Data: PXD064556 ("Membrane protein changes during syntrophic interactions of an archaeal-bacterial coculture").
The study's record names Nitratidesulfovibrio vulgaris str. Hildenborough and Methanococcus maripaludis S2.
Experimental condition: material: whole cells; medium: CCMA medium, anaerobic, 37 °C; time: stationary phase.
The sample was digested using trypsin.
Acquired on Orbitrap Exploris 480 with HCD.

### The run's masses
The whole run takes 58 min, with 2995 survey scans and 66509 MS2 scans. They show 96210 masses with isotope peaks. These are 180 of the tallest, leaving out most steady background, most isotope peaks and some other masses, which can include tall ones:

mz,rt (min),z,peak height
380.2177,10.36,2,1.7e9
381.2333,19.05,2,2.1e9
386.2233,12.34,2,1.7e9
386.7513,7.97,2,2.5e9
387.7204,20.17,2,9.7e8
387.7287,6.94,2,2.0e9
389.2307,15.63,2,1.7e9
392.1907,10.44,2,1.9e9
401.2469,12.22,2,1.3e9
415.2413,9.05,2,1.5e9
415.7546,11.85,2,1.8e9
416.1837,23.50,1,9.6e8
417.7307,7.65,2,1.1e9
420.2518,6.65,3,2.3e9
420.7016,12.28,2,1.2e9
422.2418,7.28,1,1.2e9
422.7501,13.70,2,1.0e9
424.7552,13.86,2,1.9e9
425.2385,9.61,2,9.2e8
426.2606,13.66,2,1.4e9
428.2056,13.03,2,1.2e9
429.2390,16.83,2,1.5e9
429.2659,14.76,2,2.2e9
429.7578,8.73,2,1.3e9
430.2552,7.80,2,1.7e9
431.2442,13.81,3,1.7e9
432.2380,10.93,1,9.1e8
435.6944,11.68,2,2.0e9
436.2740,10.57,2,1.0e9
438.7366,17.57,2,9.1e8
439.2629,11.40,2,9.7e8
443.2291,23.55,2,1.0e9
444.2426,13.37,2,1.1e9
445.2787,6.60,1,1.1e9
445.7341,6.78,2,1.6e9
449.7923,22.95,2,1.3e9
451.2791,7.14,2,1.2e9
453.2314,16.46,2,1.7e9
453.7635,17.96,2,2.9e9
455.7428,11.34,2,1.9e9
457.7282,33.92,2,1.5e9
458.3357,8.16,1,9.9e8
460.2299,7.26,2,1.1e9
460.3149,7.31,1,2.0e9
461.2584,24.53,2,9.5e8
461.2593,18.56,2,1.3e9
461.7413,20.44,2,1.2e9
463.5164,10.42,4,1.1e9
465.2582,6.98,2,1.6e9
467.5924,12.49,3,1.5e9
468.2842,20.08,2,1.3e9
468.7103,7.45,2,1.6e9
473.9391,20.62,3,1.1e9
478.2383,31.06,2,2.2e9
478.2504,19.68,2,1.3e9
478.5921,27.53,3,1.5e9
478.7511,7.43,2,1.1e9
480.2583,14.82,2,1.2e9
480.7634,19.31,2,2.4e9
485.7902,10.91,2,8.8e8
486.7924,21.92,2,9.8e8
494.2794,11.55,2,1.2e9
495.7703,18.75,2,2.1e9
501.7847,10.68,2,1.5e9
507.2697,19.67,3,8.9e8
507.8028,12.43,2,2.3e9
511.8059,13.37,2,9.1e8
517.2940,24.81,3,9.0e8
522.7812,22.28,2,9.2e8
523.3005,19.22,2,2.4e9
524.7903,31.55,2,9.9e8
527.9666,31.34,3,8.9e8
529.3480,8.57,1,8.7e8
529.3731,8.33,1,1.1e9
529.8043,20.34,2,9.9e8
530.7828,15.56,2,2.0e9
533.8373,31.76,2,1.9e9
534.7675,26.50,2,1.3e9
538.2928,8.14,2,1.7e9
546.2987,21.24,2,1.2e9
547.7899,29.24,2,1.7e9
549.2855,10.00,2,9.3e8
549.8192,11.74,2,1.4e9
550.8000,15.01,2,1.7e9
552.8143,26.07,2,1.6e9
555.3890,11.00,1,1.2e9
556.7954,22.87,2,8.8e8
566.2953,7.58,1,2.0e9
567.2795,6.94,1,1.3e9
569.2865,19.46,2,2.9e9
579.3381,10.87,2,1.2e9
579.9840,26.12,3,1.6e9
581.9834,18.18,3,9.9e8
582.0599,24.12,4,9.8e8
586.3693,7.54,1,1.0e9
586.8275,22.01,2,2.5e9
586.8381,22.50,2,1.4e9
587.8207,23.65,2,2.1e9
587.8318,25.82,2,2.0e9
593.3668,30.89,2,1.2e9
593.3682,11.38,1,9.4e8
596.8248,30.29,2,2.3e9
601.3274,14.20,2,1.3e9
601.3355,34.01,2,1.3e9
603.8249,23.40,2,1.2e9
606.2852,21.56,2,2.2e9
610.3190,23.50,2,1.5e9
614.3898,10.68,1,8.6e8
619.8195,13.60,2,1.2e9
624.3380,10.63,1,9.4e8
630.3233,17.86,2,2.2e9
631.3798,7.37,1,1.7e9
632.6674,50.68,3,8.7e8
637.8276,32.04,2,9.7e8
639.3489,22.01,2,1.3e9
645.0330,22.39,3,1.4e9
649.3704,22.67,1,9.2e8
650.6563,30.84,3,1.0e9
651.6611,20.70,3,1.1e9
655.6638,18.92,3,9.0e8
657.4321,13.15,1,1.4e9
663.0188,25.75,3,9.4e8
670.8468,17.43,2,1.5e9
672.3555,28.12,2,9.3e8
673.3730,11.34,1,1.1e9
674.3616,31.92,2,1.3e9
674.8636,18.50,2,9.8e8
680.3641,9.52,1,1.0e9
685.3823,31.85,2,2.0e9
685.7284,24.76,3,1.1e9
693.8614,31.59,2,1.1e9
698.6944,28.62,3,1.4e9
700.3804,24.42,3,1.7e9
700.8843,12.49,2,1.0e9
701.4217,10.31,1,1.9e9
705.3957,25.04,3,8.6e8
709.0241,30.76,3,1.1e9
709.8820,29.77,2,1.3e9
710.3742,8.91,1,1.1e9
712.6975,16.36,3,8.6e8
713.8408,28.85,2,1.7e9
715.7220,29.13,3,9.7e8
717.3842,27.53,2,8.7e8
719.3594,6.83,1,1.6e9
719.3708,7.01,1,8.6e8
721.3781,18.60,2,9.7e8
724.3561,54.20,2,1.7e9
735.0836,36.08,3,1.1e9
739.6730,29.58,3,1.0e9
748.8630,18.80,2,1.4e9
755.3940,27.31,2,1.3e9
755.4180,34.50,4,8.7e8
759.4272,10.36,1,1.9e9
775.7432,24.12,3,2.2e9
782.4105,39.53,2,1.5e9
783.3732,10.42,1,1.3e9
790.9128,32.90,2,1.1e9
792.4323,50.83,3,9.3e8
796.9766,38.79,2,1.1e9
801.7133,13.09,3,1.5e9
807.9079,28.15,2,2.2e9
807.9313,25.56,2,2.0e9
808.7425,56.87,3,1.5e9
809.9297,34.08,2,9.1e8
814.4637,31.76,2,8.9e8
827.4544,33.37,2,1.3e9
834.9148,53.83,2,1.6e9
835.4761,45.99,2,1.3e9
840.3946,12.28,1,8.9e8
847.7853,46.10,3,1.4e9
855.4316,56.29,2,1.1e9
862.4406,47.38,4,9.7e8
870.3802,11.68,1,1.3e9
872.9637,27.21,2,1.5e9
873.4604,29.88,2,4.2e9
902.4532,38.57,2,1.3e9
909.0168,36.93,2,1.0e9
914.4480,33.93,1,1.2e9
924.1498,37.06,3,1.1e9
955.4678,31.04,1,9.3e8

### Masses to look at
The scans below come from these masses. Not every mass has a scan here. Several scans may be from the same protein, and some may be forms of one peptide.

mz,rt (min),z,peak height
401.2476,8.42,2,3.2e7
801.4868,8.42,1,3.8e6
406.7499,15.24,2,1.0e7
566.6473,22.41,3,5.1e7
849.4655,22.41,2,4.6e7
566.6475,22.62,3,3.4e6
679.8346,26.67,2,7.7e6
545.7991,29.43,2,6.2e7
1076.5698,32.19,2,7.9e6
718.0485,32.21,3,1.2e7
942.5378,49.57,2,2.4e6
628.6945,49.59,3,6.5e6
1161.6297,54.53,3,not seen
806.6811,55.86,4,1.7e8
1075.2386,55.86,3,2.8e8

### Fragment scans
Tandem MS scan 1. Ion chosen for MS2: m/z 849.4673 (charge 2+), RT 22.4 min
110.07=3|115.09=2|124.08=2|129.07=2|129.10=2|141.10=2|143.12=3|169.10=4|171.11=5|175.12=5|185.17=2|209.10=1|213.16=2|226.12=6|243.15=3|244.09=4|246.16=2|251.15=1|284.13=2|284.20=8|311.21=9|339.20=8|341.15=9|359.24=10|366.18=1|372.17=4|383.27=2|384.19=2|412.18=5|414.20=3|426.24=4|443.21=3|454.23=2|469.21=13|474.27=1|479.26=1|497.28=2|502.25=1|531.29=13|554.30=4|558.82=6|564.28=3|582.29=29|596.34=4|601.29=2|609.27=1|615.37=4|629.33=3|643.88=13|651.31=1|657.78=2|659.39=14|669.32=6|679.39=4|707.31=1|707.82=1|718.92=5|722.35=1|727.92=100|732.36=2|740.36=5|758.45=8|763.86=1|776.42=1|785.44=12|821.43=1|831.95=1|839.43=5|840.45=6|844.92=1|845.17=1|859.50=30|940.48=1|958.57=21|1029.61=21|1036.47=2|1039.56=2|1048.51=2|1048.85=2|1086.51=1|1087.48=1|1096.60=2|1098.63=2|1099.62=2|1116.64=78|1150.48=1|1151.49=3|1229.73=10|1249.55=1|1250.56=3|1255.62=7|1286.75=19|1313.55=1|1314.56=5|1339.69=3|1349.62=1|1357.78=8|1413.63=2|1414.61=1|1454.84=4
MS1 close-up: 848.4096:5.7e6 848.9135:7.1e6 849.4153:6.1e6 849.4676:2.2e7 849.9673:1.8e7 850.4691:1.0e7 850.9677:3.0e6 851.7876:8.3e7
Shortlist:
1) GADPAGISAVTVKGDIAR (99%)
Fragment assignments: {"b2": 129.07, "PA-CO internal": 141.10, "PA internal": 169.10, "y1": 175.12, "PAG internal": 226.12, "b3": 244.09, "y2": 246.16, "ADP internal": 284.13, "PAGI internal": 339.20, "b4": 341.15, "y3": 359.24, "a5": 384.19, "b5": 412.18, "PAGIS internal": 426.24, "b6": 469.21, "y4": 474.27, "PAGISA internal": 497.28, "y5": 531.29, "a7": 554.30, "y11++": 558.82, "b7-H2O": 564.28, "b7": 582.29, "y12++": 615.37, "y13++": 643.88, "b8-H2O": 651.31, "y6": 659.39, "b8": 669.32, "y14++": 679.39, "y15-H2O++": 718.92, "b9-H2O": 722.35, "y15++": 727.92, "b9": 740.36, "y7": 758.45, "y16-H2O++": 776.42, "y16++": 785.44, "b10": 839.43, "precursor-H2O++": 840.45, "y8": 859.50, "b11": 940.48, "y9": 958.57, "y10": 1029.61, "y11-H2O": 1098.63, "y11-NH3": 1099.62, "y11": 1116.64, "y12": 1229.73, "y13": 1286.75, "b15": 1339.69, "y14": 1357.78, "y15": 1454.84}
Likely co-fragmented peptide: AVIVYDTM(+15.99)WHSTEK/2 at m/z 848.41, with b2 171.11, b3 284.20, b4 383.27, y5 601.29, y9 1150.48, y10 1313.55

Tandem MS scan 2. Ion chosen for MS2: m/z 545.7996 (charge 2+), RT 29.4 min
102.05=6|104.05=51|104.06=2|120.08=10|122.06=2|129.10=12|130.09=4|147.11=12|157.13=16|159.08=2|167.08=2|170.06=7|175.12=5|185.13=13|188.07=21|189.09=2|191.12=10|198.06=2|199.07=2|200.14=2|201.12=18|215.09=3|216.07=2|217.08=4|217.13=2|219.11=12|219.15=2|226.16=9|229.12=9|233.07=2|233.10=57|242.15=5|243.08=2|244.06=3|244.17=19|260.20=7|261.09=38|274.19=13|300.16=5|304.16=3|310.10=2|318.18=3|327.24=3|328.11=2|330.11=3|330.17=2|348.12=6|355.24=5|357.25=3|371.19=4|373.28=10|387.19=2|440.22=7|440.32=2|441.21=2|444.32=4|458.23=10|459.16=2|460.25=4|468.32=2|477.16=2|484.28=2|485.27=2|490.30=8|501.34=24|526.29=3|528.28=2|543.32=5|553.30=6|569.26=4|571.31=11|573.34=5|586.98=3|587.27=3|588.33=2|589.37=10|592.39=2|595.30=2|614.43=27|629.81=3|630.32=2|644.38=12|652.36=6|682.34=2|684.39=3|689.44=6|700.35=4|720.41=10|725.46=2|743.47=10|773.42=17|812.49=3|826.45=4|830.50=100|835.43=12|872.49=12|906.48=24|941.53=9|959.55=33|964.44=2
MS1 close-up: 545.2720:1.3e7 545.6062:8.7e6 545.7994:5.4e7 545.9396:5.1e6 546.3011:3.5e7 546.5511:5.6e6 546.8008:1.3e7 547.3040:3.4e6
Shortlist:
1) MESELGALIK (99%)
Fragment assignments: {"Imm-E": 102.05, "Imm-M": 104.05, "y1-H2O": 129.10, "y1-NH3": 130.09, "y1": 147.11, "AL-CO internal": 157.13, "AL internal": 185.13, "ES-CO internal": 189.09, "ES-H2O internal": 199.07, "ES internal": 217.08, "a2": 233.10, "LGA internal": 242.15, "b2-H2O": 243.08, "y2": 260.20, "b2": 261.09, "ELG internal": 300.16, "b3-H2O": 330.11, "SEL internal": 330.17, "b3": 348.12, "LGAL internal": 355.24, "ELGA internal": 371.19, "y3": 373.28, "SELG internal": 387.19, "y4": 444.32, "b4-H2O": 459.16, "b4": 477.16, "y5": 501.34, "y6": 614.43, "y7-H2O": 725.46, "y7": 743.47, "y8-H2O": 812.49, "y8": 830.50, "y9-H2O": 941.53, "y9": 959.55}

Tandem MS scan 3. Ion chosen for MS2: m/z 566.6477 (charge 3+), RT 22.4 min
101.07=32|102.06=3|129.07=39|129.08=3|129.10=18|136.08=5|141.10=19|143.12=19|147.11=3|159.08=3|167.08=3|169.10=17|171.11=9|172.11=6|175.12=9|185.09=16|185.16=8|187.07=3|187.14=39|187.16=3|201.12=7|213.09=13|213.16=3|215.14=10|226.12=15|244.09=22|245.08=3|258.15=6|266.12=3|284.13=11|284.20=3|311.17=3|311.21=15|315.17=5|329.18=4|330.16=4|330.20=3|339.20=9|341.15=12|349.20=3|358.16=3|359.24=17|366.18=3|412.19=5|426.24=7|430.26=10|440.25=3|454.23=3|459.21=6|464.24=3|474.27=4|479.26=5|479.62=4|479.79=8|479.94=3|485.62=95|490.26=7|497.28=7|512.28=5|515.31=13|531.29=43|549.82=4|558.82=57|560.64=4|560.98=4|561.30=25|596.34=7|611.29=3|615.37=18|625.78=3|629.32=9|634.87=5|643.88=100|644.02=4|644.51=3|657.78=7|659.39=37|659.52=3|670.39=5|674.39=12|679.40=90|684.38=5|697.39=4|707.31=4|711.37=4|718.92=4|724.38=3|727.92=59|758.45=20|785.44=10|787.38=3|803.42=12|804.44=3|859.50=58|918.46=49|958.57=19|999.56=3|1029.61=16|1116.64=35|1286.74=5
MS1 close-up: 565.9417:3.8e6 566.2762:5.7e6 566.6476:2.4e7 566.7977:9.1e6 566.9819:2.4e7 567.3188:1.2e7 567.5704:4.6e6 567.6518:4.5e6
The same neutral mass as scan 1, in a different charge state and at about the same time. Recurring here: scan 1's y11, y11++, y12++, y13, y13++, y14++, y15++ and y16++.
Shortlist:
1) GADPAGISAVTVKGDIAR (99%)
Fragment assignments: {"a2": 101.07, "b2": 129.07, "PA-CO internal": 141.10, "GI-CO internal": 143.12, "SA internal": 159.08, "PA internal": 169.10, "GI internal": 171.11, "y1": 175.12, "DP-CO internal": 185.09, "AD internal": 187.07, "IS internal": 201.12, "DP internal": 213.09, "PAG internal": 226.12, "b3": 244.09, "GIS internal": 258.15, "ADP internal": 284.13, "AGIS internal": 329.18, "PAGI internal": 339.20, "b4": 341.15, "y3": 359.24, "b5": 412.19, "PAGIS internal": 426.24, "y8++": 430.26, "y4": 474.27, "y9++": 479.79, "y15+++": 485.62, "PAGISA internal": 497.28, "y10++": 515.31, "y5": 531.29, "y11-H2O++": 549.82, "y11++": 558.82, "precursor-H2O+++": 560.64, "y12++": 615.37, "y13-H2O++": 634.87, "y13++": 643.88, "y6": 659.39, "y14-H2O++": 670.39, "y14++": 679.40, "y15-H2O++": 718.92, "y15++": 727.92, "y7": 758.45, "y16++": 785.44, "y8": 859.50, "y9": 958.57, "y10": 1029.61, "y11": 1116.64, "y13": 1286.74}

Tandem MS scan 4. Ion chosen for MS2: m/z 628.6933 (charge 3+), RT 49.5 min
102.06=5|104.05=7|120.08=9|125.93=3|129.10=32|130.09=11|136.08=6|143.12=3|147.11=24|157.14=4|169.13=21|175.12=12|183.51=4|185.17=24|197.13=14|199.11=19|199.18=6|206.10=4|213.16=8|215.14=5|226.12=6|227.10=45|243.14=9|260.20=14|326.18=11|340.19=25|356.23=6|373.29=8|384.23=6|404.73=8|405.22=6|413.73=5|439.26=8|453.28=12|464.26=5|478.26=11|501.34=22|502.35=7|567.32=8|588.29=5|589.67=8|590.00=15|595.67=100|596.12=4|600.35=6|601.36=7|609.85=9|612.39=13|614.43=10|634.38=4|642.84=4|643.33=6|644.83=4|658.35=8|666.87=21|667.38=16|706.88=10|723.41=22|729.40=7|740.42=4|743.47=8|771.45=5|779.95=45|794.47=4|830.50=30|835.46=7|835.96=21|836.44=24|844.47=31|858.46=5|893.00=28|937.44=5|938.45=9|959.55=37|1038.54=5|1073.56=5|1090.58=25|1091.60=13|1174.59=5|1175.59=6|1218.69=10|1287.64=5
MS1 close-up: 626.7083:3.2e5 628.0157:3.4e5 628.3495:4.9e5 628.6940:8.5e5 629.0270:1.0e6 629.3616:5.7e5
Compared with scan 2, the neutral mass is about 793.47 Da heavier. Recurring here: scan 2's y1, y2, y3, y5, y6, y7, y8 and y9.
Shortlist:
1) VPEIINKMESELGALIK (99%)
Fragment assignments: {"Imm-E": 102.06, "Imm-M": 104.05, "y1-H2O": 129.10, "y1-NH3": 130.09, "y1": 147.11, "a2": 169.13, "b2": 197.13, "PE-CO internal": 199.11, "PE internal": 227.10, "y2": 260.20, "b3": 326.18, "PEI internal": 340.19, "y3": 373.29, "b4": 439.26, "PEII internal": 453.28, "y5": 501.34, "PEIIN internal": 567.32, "y16+++": 595.67, "y11++": 609.85, "y6": 614.43, "y12-NH3++": 658.35, "y12++": 666.87, "y13++": 723.41, "y7": 743.47, "y14-NH3++": 771.45, "y14++": 779.95, "b7": 794.47, "y8": 830.50, "y15-H2O++": 835.46, "y15-NH3++": 835.96, "y15++": 844.47, "y16++": 893.00, "y9": 959.55, "y10-NH3": 1073.56, "y10": 1090.58, "y11": 1218.69}

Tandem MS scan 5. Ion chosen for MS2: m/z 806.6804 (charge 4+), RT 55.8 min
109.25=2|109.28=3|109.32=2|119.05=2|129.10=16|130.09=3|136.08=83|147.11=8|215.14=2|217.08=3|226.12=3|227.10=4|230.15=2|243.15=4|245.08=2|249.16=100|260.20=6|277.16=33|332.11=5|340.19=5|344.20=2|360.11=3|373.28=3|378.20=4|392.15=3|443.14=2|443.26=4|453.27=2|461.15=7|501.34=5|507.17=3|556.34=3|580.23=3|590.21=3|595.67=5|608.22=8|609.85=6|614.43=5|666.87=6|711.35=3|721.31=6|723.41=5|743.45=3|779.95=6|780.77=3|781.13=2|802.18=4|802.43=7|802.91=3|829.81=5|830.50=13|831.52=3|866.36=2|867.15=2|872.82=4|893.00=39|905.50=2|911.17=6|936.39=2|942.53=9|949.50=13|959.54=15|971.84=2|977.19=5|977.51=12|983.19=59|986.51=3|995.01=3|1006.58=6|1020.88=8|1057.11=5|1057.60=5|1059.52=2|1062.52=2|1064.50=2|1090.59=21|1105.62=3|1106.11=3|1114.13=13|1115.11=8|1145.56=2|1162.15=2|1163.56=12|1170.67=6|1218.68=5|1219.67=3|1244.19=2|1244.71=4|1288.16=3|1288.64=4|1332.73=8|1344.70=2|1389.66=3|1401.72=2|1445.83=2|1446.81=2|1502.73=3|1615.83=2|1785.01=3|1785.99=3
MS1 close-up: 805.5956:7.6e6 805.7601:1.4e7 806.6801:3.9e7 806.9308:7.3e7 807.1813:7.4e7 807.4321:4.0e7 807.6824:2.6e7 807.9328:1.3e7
Against scan 4, this peptide measures about 1339.63 Da heavier. The peaks in common include that scan's y10, y11, y11++, y12++, y13++, y14++, y16++ and y16+++.
Shortlist:
1) YLTDDEFINTKVPEIINKMESELGALIK (99%)
Fragment assignments: {"y1-H2O": 129.10, "y1-NH3": 130.09, "Imm-Y": 136.08, "y1": 147.11, "LT internal": 215.14, "TD internal": 217.08, "PE internal": 227.10, "TK internal": 230.15, "NK internal": 243.15, "DE internal": 245.08, "a2": 249.16, "y2": 260.20, "b2": 277.16, "TDD internal": 332.11, "PEI internal": 340.19, "NTK internal": 344.20, "DDE internal": 360.11, "y3": 373.28, "b3": 378.20, "DEF internal": 392.15, "NTKV internal": 443.26, "PEII internal": 453.27, "TDDE internal": 461.15, "y5": 501.34, "DDEF internal": 507.17, "y16+++": 595.67, "y11++": 609.85, "y6": 614.43, "y12++": 666.87, "b12-H2O++": 711.35, "y13++": 723.41, "y14++": 779.95, "precursor-H2O++++": 802.18, "precursor-NH3++++": 802.43, "y22+++": 829.81, "y8": 830.50, "b7-H2O": 866.36, "y23+++": 872.82, "y16++": 893.00, "y24+++": 911.17, "y17++": 942.53, "y25+++": 949.50, "y9": 959.54, "y26+++": 983.19, "b17-NH3++": 995.01, "y18++": 1006.58, "y27+++": 1020.88, "y19++": 1057.11, "y10": 1090.59, "y20-NH3++": 1105.62, "y20++": 1114.13, "y21-NH3++": 1162.15, "y21++": 1170.67, "y11": 1218.68, "y22++": 1244.19, "y12": 1332.73, "y13": 1445.83, "y16": 1785.01}

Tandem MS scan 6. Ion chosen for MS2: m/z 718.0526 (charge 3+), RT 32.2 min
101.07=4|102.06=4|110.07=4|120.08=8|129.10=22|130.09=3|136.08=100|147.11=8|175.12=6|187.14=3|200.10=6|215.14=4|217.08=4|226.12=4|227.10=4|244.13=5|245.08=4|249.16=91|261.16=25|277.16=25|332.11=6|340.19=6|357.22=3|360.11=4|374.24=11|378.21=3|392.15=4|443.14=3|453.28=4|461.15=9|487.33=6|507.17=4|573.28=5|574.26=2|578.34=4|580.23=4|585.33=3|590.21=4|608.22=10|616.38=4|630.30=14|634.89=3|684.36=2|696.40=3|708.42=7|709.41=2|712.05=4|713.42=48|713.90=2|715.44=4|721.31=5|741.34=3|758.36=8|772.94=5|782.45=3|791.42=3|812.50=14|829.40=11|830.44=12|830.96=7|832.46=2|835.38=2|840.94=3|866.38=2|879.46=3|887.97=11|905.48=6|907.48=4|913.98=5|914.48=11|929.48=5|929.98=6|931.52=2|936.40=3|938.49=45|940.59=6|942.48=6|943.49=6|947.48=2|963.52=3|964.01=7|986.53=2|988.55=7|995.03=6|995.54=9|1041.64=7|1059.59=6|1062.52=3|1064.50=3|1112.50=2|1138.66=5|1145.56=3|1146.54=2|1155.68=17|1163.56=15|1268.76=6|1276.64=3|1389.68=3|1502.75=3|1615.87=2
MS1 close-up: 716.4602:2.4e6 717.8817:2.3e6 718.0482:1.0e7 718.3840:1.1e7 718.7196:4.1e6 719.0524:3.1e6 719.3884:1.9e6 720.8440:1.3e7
Compared with scan 5, the neutral mass is about 1071.56 Da lighter. The peaks in common include that scan's b2, b3 and y1. Shifted by that mass, divided by the ion's charge: that scan's y16++ to 357.22 (y6++ here), y20++ to 578.34 (y10++ here), y21++ to 634.89 (y11++ here), y22++ to 708.42 (y12++ here).
Shortlist:
1) YLTDDEFINTKVPEIINK (99%)
Fragment assignments: {"Imm-E": 102.06, "Imm-F": 120.08, "y1-H2O": 129.10, "y1-NH3": 130.09, "Imm-Y": 136.08, "y1": 147.11, "LT-CO internal": 187.14, "LT internal": 215.14, "TD internal": 217.08, "PE internal": 227.10, "y2-NH3": 244.13, "DE internal": 245.08, "a2": 249.16, "y2": 261.16, "b2": 277.16, "TDD internal": 332.11, "PEI internal": 340.19, "y6++": 357.22, "DDE internal": 360.11, "y3": 374.24, "b3": 378.21, "DEF internal": 392.15, "PEII internal": 453.28, "TDDE internal": 461.15, "y4": 487.33, "DDEF internal": 507.17, "y10++": 578.34, "y11++": 634.89, "y6-NH3": 696.40, "y12++": 708.42, "precursor-H2O+++": 712.05, "y6": 713.42, "y13++": 772.94, "y7": 812.50, "y15-NH3++": 879.46, "y15++": 887.97, "y16-H2O++": 929.48, "y16-NH3++": 929.98, "y16++": 938.49, "y8": 940.59, "y17-NH3++": 986.53, "y17++": 995.03, "y17++ isotope": 995.54, "y9": 1041.64, "y10-NH3": 1138.66, "y10": 1155.68, "y11": 1268.76}
Likely co-fragmented peptide: IPALGYKGGLHTFAPSSEVIAQGPWDR/4 at m/z 717.63, with y1 175.12, y4 573.28, y5 630.30, y6 758.36, y7 829.40

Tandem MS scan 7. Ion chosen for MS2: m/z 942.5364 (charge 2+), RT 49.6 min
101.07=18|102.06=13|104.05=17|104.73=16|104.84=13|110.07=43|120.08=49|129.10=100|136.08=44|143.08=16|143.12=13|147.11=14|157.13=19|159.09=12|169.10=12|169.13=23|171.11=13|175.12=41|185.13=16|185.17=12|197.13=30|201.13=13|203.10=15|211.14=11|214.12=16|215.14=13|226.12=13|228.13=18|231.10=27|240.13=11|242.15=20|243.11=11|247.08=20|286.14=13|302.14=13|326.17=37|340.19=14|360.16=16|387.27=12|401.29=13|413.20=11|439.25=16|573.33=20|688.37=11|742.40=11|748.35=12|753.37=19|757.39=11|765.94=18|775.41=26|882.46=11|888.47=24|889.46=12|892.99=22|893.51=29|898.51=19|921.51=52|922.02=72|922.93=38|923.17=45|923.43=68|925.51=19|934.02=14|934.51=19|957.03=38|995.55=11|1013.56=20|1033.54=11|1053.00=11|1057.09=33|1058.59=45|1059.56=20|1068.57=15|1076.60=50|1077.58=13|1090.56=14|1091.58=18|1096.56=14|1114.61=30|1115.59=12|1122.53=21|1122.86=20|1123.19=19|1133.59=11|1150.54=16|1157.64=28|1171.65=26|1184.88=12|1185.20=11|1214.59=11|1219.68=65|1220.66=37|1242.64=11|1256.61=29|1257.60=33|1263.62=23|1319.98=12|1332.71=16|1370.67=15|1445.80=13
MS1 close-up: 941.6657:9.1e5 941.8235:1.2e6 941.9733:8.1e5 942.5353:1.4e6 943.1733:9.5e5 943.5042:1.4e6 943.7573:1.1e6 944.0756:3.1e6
Same neutral mass as scan 4, at another charge and at about the same time. Shared peaks include scan 4's b2, b3, b4, y1, y10 and y16++.
Shortlist:
1) VPEIINKMESELGALIK (90%)
Fragment assignments: {"Imm-E": 102.06, "Imm-M": 104.05, "y1-H2O": 129.10, "y1": 147.11, "a2": 169.13, "b2": 197.13, "b3": 326.17, "b4": 439.25, "y16++": 892.99, "b8": 925.51, "precursor-NH3++": 934.02, "y10": 1090.56, "y12": 1332.71, "y13": 1445.80}

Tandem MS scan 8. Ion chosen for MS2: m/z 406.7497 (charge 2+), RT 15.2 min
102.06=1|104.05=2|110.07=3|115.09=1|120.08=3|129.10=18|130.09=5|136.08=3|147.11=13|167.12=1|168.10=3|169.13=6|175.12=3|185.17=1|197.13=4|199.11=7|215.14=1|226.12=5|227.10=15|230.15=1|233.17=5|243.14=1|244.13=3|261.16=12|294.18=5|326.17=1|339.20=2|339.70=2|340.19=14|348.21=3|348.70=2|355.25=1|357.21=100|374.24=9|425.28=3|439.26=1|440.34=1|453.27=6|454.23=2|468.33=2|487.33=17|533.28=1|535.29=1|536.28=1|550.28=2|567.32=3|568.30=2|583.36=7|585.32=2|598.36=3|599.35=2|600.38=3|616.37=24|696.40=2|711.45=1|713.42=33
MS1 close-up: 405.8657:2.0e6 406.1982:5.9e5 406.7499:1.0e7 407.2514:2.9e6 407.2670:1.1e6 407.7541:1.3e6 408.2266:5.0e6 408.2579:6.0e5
Compared with scan 4, this peptide measures about 1071.57 Da lighter. Recurring here: scan 4's b2, b3, b4 and y1. Shifted by that mass, divided by the ion's charge: that scan's y16++ to 357.21 (y6++ here).
Shortlist:
1) VPEIINK (99%)
Fragment assignments: {"Imm-E": 102.06, "y1-H2O": 129.10, "y1-NH3": 130.09, "y1": 147.11, "a2": 169.13, "b2": 197.13, "PE-CO internal": 199.11, "EI-CO internal": 215.14, "PE internal": 227.10, "EI internal": 243.14, "y2-NH3": 244.13, "y2": 261.16, "b3": 326.17, "PEI internal": 340.19, "y6-H2O++": 348.21, "y6-NH3++": 348.70, "y6++": 357.21, "y3": 374.24, "b4": 439.26, "PEII internal": 453.27, "y4": 487.33, "PEIIN internal": 567.32, "y5-H2O": 598.36, "y5-NH3": 599.35, "y5": 616.37, "y6-NH3": 696.40, "y6": 713.42}

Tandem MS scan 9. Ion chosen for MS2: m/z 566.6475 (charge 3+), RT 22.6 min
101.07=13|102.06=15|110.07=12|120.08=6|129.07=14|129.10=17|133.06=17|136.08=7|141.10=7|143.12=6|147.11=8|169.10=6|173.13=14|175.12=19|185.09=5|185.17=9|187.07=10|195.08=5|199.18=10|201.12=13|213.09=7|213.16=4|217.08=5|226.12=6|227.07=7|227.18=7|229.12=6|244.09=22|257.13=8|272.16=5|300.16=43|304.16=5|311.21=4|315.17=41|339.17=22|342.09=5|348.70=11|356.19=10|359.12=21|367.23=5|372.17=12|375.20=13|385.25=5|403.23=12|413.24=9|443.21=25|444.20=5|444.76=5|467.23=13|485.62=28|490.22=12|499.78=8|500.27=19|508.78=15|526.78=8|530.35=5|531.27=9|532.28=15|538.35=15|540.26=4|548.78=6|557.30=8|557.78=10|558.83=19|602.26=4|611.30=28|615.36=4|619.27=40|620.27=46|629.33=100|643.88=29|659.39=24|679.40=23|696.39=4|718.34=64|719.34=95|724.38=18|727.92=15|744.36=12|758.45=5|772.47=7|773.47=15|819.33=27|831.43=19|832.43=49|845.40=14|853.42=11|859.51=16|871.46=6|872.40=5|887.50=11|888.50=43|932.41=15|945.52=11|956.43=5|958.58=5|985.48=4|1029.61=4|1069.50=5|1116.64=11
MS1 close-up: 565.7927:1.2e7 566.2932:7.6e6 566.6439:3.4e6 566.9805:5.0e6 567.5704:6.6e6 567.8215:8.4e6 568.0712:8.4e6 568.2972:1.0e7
The same precursor as scan 3 and at about the same time. The peaks in common include that scan's y8, y10, y11, y11++, y13++, y14++, y15++ and y15+++.
Shortlist:
1) GADPAGISAVTVKGDIAR (90%)
Fragment assignments: {"a2": 101.07, "b2": 129.07, "y1": 175.12, "b3": 244.09, "y15+++": 485.62, "y11++": 558.83, "y13++": 643.88, "y6": 659.39, "y14++": 679.40, "y15++": 727.92, "y7": 758.45, "y8": 859.51, "y10": 1029.61, "y11": 1116.64}
Likely co-fragmented peptide: SFHAPALETDPEVER/3 at m/z 566.61, with y2 304.16, b3 372.17, y3 403.23, b4 443.21, y4 532.28, b5 540.26, b6 611.30, y5 629.33, b7 724.38, y6 744.36, y7 845.40, b8 853.42, b10 1069.50

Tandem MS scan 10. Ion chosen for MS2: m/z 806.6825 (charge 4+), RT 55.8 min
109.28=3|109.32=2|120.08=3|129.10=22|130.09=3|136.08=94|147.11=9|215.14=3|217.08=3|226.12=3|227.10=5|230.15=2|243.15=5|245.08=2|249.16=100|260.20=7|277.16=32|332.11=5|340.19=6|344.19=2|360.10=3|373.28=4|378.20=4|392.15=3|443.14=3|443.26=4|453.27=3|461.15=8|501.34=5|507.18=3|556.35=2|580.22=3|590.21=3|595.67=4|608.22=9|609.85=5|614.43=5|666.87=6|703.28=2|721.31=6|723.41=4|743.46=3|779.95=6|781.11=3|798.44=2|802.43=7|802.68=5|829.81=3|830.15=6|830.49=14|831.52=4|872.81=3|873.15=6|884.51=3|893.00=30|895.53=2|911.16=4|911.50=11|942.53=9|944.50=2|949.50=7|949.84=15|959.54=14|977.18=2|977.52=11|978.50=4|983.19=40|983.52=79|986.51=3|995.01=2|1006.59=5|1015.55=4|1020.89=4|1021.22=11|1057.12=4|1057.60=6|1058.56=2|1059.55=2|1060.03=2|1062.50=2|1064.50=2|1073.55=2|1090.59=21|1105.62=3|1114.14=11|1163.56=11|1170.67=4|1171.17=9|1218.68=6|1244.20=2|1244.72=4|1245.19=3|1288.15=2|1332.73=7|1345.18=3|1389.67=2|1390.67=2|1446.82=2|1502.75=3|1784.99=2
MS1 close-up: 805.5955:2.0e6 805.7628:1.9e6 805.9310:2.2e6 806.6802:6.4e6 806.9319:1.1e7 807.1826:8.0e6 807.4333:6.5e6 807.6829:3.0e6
The same precursor as scan 5 and at about the same time. The peaks in common include scan 5's y21++, y22++, y22+++, y23+++, y24+++, y25+++, y26+++ and y27+++.
Shortlist:
1) YLTDDEFINTKVPEIINKMESELGALIK (99%)
Fragment assignments: {"Imm-F": 120.08, "y1-H2O": 129.10, "y1-NH3": 130.09, "Imm-Y": 136.08, "y1": 147.11, "LT internal": 215.14, "TD internal": 217.08, "PE internal": 227.10, "TK internal": 230.15, "NK internal": 243.15, "DE internal": 245.08, "a2": 249.16, "y2": 260.20, "b2": 277.16, "TDD internal": 332.11, "PEI internal": 340.19, "NTK internal": 344.19, "DDE internal": 360.10, "y3": 373.28, "b3": 378.20, "DEF internal": 392.15, "NTKV internal": 443.26, "PEII internal": 453.27, "TDDE internal": 461.15, "y5": 501.34, "DDEF internal": 507.18, "y16+++": 595.67, "y11++": 609.85, "y6": 614.43, "y12++": 666.87, "y13++": 723.41, "y14++": 779.95, "precursor-NH3++++": 802.43, "precursor-NH3++++ isotope": 802.68, "y22+++": 829.81, "y22+++ isotope": 830.15, "y23+++": 872.81, "y23+++ isotope": 873.15, "y16++": 893.00, "y24+++": 911.16, "y24+++ isotope": 911.50, "y17++": 942.53, "y25+++": 949.50, "y25+++ isotope": 949.84, "y9": 959.54, "y26+++": 983.19, "y26+++ isotope": 983.52, "y18++": 1006.59, "y27+++": 1020.89, "y27+++ isotope": 1021.22, "y19++": 1057.12, "b18-H2O++": 1058.56, "y10": 1090.59, "y20-NH3++": 1105.62, "y20++": 1114.14, "y21++": 1170.67, "y21++ isotope": 1171.17, "y11": 1218.68, "y22++": 1244.20, "y12": 1332.73, "y16": 1784.99}

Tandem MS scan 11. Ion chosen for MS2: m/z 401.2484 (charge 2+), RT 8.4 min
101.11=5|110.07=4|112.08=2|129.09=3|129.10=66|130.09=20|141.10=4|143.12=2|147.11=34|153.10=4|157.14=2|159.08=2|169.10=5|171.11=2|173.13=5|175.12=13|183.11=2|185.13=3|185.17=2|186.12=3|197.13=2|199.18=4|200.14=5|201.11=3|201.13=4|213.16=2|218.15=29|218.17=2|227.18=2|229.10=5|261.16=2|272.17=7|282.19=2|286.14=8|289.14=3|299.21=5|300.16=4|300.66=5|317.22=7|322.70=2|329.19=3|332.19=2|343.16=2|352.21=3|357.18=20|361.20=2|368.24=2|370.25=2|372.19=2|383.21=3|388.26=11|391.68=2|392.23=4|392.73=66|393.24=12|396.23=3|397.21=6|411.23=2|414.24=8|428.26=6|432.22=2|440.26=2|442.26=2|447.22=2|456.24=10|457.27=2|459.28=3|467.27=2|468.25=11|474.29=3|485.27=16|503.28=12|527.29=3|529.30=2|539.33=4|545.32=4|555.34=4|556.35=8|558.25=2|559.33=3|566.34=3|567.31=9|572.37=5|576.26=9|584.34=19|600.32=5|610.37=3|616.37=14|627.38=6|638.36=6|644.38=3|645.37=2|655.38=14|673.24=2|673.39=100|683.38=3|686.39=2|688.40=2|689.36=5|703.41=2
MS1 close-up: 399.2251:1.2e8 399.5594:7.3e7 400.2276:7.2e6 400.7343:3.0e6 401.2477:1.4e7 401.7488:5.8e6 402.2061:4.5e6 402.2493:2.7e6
Shortlist:
1) KGLDAVAK (99%)
Fragment assignments: {"a1": 101.11, "y1-H2O": 129.10, "y1-NH3": 130.09, "GL-CO internal": 143.12, "y1": 147.11, "b2-NH3": 169.10, "GL internal": 171.11, "b2": 186.12, "y2-H2O": 200.14, "y2-NH3": 201.13, "y2": 218.15, "b3-NH3": 282.19, "GLD internal": 286.14, "b3": 299.21, "LDA internal": 300.16, "y3": 317.22, "GLDA internal": 357.18, "y4-H2O": 370.25, "y4": 388.26, "precursor-NH3++": 392.73, "b4-H2O": 396.23, "b4-NH3": 397.21, "b5-NH3": 468.25, "b5": 485.27, "y5": 503.28, "a6": 556.35, "b6-H2O": 566.34, "b6-NH3": 567.31, "b6": 584.34, "y6": 616.37, "a7": 627.38, "b7-NH3": 638.36, "b7": 655.38, "y7": 673.39}

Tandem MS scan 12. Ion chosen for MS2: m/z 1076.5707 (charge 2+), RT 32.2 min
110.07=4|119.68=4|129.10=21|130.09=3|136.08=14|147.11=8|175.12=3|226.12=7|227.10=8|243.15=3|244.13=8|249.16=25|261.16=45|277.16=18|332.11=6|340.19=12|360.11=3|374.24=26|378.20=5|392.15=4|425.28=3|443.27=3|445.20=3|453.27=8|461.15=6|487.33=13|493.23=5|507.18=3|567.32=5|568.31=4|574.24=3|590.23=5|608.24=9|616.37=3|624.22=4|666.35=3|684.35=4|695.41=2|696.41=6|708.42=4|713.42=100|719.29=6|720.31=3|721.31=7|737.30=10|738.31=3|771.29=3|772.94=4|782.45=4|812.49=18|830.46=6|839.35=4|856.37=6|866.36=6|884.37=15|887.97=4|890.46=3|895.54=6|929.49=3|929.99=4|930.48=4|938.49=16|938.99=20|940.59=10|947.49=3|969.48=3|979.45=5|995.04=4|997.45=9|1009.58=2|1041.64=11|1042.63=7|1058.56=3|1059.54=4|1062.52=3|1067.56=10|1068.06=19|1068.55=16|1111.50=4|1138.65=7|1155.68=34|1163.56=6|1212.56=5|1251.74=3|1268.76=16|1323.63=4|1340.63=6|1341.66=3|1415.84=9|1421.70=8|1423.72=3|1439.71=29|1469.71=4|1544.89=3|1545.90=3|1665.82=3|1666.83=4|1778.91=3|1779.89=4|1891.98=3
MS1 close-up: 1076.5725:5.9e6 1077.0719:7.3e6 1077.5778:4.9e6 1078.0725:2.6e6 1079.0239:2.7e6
Same neutral mass as scan 6, at another charge and at about the same time. Recurring here: that scan's y9, y10, y11, y12++, y13++, y15++, y16++ and y17++.
Shortlist:
1) YLTDDEFINTKVPEIINK (99%)
Fragment assignments: {"y1-H2O": 129.10, "y1-NH3": 130.09, "Imm-Y": 136.08, "y1": 147.11, "PE internal": 227.10, "y2-H2O": 243.15, "y2-NH3": 244.13, "a2": 249.16, "y2": 261.16, "b2": 277.16, "TDD internal": 332.11, "PEI internal": 340.19, "DDE internal": 360.11, "y3": 374.24, "b3": 378.20, "DEF internal": 392.15, "NTKV internal": 443.27, "LTDD internal": 445.20, "PEII internal": 453.27, "TDDE internal": 461.15, "y4": 487.33, "b4": 493.23, "DDEF internal": 507.18, "PEIIN internal": 567.32, "y5": 616.37, "y6-H2O": 695.41, "y6-NH3": 696.41, "y12++": 708.42, "y6": 713.42, "b6-H2O": 719.29, "b6": 737.30, "y13++": 772.94, "y7": 812.49, "y14++": 830.46, "a7": 856.37, "b7-H2O": 866.36, "b7": 884.37, "y15++": 887.97, "y16-H2O++": 929.49, "y16-NH3++": 929.99, "y16++": 938.49, "y16++ isotope": 938.99, "y8": 940.59, "b8-H2O": 979.45, "y17++": 995.04, "b8": 997.45, "y9": 1041.64, "precursor-H2O++": 1067.56, "precursor-NH3++": 1068.06, "b9": 1111.50, "y10-NH3": 1138.65, "y10": 1155.68, "b10": 1212.56, "y11-NH3": 1251.74, "y11": 1268.76, "b11-NH3": 1323.63, "b11": 1340.63, "y12": 1415.84, "b12-H2O": 1421.70, "b12": 1439.71, "y13": 1544.89, "y13 isotope": 1545.90, "b14": 1665.82, "b14 isotope": 1666.83, "b15": 1778.91, "b16": 1891.98}

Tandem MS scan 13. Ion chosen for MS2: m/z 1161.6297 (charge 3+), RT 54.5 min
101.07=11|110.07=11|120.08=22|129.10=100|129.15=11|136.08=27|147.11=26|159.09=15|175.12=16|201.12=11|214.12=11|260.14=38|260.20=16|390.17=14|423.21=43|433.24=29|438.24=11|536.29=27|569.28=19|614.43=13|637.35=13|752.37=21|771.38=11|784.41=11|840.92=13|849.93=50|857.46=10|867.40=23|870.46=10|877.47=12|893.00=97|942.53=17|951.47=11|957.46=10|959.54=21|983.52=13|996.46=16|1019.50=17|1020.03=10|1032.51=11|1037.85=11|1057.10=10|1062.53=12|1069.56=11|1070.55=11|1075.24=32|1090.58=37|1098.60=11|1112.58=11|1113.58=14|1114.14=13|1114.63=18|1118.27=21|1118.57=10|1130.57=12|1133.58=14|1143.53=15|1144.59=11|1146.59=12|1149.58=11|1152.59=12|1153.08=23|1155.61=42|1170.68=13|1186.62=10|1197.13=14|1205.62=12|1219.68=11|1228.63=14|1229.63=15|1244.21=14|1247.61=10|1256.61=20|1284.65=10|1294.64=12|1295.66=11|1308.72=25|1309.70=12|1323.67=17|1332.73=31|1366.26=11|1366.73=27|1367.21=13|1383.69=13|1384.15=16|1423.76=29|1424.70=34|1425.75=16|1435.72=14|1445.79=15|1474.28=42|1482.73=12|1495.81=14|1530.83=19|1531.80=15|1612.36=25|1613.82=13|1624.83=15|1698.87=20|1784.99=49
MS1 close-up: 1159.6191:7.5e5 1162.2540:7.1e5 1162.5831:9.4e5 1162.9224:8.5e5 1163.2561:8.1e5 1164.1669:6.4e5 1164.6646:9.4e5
Against scan 10, the neutral mass is about 259.17 Da heavier. The peaks in common include that scan's y12, y16, y16++, y17++, y19++, y20++, y21++ and y22++.
Shortlist:
1) MKYLTDDEFINTKVPEIINKMESELGALIK (90%)
Fragment assignments: {"Imm-F": 120.08, "y1-H2O": 129.10, "Imm-Y": 136.08, "y1": 147.11, "b2": 260.14, "y2": 260.20, "b3": 423.21, "b4": 536.29, "y6": 614.43, "b5": 637.35, "b6": 752.37, "b14-H2O++": 840.92, "b14++": 849.93, "b7": 867.40, "y16++": 893.00, "y17++": 942.53, "y9": 959.54, "b8": 996.46, "b17++": 1019.50, "y19++": 1057.10, "y28+++": 1075.24, "y10": 1090.58, "y20++": 1114.14, "b9": 1143.53, "precursor-H2O+++": 1155.61, "y21++": 1170.68, "b20++": 1197.13, "y22++": 1244.21, "b10": 1256.61, "y23++": 1308.72, "y12": 1332.73, "y24++": 1366.26, "y25++": 1423.76, "y13": 1445.79, "y26++": 1474.28, "b25-H2O++": 1482.73, "y27++": 1530.83, "y28++": 1612.36, "b14": 1698.87, "y16": 1784.99}

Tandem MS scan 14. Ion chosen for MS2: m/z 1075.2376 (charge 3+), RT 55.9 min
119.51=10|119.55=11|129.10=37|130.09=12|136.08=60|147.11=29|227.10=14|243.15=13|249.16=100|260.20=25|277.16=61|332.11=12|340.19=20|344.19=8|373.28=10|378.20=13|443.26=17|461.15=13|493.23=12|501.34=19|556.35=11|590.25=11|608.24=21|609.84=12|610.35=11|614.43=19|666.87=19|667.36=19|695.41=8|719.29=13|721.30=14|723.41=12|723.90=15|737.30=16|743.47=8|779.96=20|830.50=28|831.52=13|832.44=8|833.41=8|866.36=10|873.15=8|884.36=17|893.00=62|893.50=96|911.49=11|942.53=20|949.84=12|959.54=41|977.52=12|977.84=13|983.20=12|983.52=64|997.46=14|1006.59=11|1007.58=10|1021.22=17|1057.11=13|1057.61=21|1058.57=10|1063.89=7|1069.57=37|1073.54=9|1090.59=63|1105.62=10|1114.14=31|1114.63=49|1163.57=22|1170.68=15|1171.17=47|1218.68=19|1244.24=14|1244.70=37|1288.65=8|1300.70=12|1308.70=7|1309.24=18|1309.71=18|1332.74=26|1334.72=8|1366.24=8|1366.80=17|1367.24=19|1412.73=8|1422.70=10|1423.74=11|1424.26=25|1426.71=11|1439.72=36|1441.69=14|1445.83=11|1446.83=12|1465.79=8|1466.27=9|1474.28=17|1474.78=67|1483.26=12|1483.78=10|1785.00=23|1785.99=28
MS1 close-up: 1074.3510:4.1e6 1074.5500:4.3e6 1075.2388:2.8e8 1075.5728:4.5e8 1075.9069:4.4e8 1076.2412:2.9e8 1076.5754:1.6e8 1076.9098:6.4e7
The same neutral mass as scan 5, at another charge and at about the same time. Recurring here: that scan's y14++, y16, y16++, y17++, y18++, y19++, y20++ and y21++.
Shortlist:
1) YLTDDEFINTKVPEIINKMESELGALIK (99%)
Fragment assignments: {"y1-H2O": 129.10, "y1-NH3": 130.09, "Imm-Y": 136.08, "y1": 147.11, "PE internal": 227.10, "NK internal": 243.15, "a2": 249.16, "y2": 260.20, "b2": 277.16, "TDD internal": 332.11, "PEI internal": 340.19, "NTK internal": 344.19, "y3": 373.28, "b3": 378.20, "NTKV internal": 443.26, "TDDE internal": 461.15, "b4": 493.23, "y5": 501.34, "b5-H2O": 590.25, "y11++": 609.84, "y6": 614.43, "y12++": 666.87, "y12++ isotope": 667.36, "PEIINK internal": 695.41, "b6-H2O": 719.29, "y13++": 723.41, "b6": 737.30, "y7": 743.47, "y14++": 779.96, "y8": 830.50, "b14++": 833.41, "b7-H2O": 866.36, "b7": 884.36, "y16++": 893.00, "y16++ isotope": 893.50, "y17++": 942.53, "y9": 959.54, "b8": 997.46, "y18++": 1006.59, "y19++": 1057.11, "y19++ isotope": 1057.61, "b18-H2O++": 1058.57, "precursor-NH3+++": 1069.57, "y10": 1090.59, "y20-NH3++": 1105.62, "y20++": 1114.14, "y21++": 1170.68, "y11": 1218.68, "y23++": 1308.70, "y12": 1332.74, "y24++": 1366.24, "b12-NH3": 1422.70, "y25++": 1423.74, "y25++ isotope": 1424.26, "b12": 1439.72, "y13": 1445.83, "y13 isotope": 1446.83, "y26-NH3++": 1465.79, "y26++": 1474.28, "y16": 1785.00, "y16 isotope": 1785.99}

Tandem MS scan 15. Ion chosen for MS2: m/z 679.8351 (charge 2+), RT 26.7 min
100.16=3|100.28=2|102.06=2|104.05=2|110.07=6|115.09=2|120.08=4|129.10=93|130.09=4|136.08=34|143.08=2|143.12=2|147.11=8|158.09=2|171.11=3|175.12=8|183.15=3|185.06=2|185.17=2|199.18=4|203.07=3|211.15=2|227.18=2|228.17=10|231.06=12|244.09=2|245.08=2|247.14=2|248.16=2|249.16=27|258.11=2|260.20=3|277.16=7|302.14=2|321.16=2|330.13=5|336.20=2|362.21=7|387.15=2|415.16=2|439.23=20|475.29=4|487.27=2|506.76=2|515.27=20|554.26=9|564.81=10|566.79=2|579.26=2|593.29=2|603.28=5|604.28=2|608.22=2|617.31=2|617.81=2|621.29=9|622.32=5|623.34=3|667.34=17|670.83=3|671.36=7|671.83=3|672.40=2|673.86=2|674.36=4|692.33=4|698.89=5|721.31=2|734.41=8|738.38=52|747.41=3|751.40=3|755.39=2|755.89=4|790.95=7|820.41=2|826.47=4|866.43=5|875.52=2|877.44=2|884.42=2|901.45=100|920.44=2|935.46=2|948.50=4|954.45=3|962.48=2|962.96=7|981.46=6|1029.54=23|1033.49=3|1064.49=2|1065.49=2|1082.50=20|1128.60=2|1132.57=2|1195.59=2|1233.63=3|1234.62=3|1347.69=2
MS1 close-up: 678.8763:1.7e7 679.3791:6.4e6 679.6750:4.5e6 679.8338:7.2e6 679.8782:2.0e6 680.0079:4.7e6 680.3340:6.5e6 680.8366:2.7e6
Relative to scan 12, the neutral mass is about 793.47 Da lighter. The peaks in common include that scan's b2 and y1. Shifted by that mass: scan 12's y10 to 362.21 (y3 here), y11 to 475.29 (y4 here), y13 to 751.40 (y6 here).
Shortlist:
1) YLTDDEFINTK (99%)
Fragment assignments: {"Imm-E": 102.06, "Imm-F": 120.08, "y1-H2O": 129.10, "y1-NH3": 130.09, "Imm-Y": 136.08, "y1": 147.11, "y2": 248.16, "a2": 249.16, "b2": 277.16, "y3": 362.21, "y4": 475.29, "y6": 751.40, "y7": 866.43, "y8": 981.46, "y9-H2O": 1064.49, "y9-H2O isotope": 1065.49, "y9": 1082.50, "y10": 1195.59}

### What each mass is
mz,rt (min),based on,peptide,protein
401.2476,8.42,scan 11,KGLDAVAK,atpA
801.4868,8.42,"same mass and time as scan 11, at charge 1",KGLDAVAK,atpA
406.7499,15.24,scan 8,VPEIINK,atpA
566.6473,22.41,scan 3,GADPAGISAVTVKGDIAR,atpA
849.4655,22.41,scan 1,GADPAGISAVTVKGDIAR,atpA
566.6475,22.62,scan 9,GADPAGISAVTVKGDIAR,atpA
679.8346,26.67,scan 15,YLTDDEFINTK,atpA
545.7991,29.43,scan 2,MESELGALIK,atpA
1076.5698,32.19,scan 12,YLTDDEFINTKVPEIINK,atpA
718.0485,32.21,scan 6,YLTDDEFINTKVPEIINK,atpA
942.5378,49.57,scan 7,VPEIINKMESELGALIK,atpA
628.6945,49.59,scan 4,VPEIINKMESELGALIK,atpA
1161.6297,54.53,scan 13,MKYLTDDEFINTKVPEIINKMESELGALIK,atpA
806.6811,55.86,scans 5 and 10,YLTDDEFINTKVPEIINKMESELGALIK,atpA
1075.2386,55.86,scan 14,YLTDDEFINTKVPEIINKMESELGALIK,atpA

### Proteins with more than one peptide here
- Scans 1, 2, 3, 4, 5, 6, 7, 8, 9, 10, 11, 12, 13, 14 and 15: 9 peptides of A-type ATP synthase subunit A (atpA, Q6LYE7, Methanococcus maripaludis). These scans cover residues 531-586 of its 586 residues.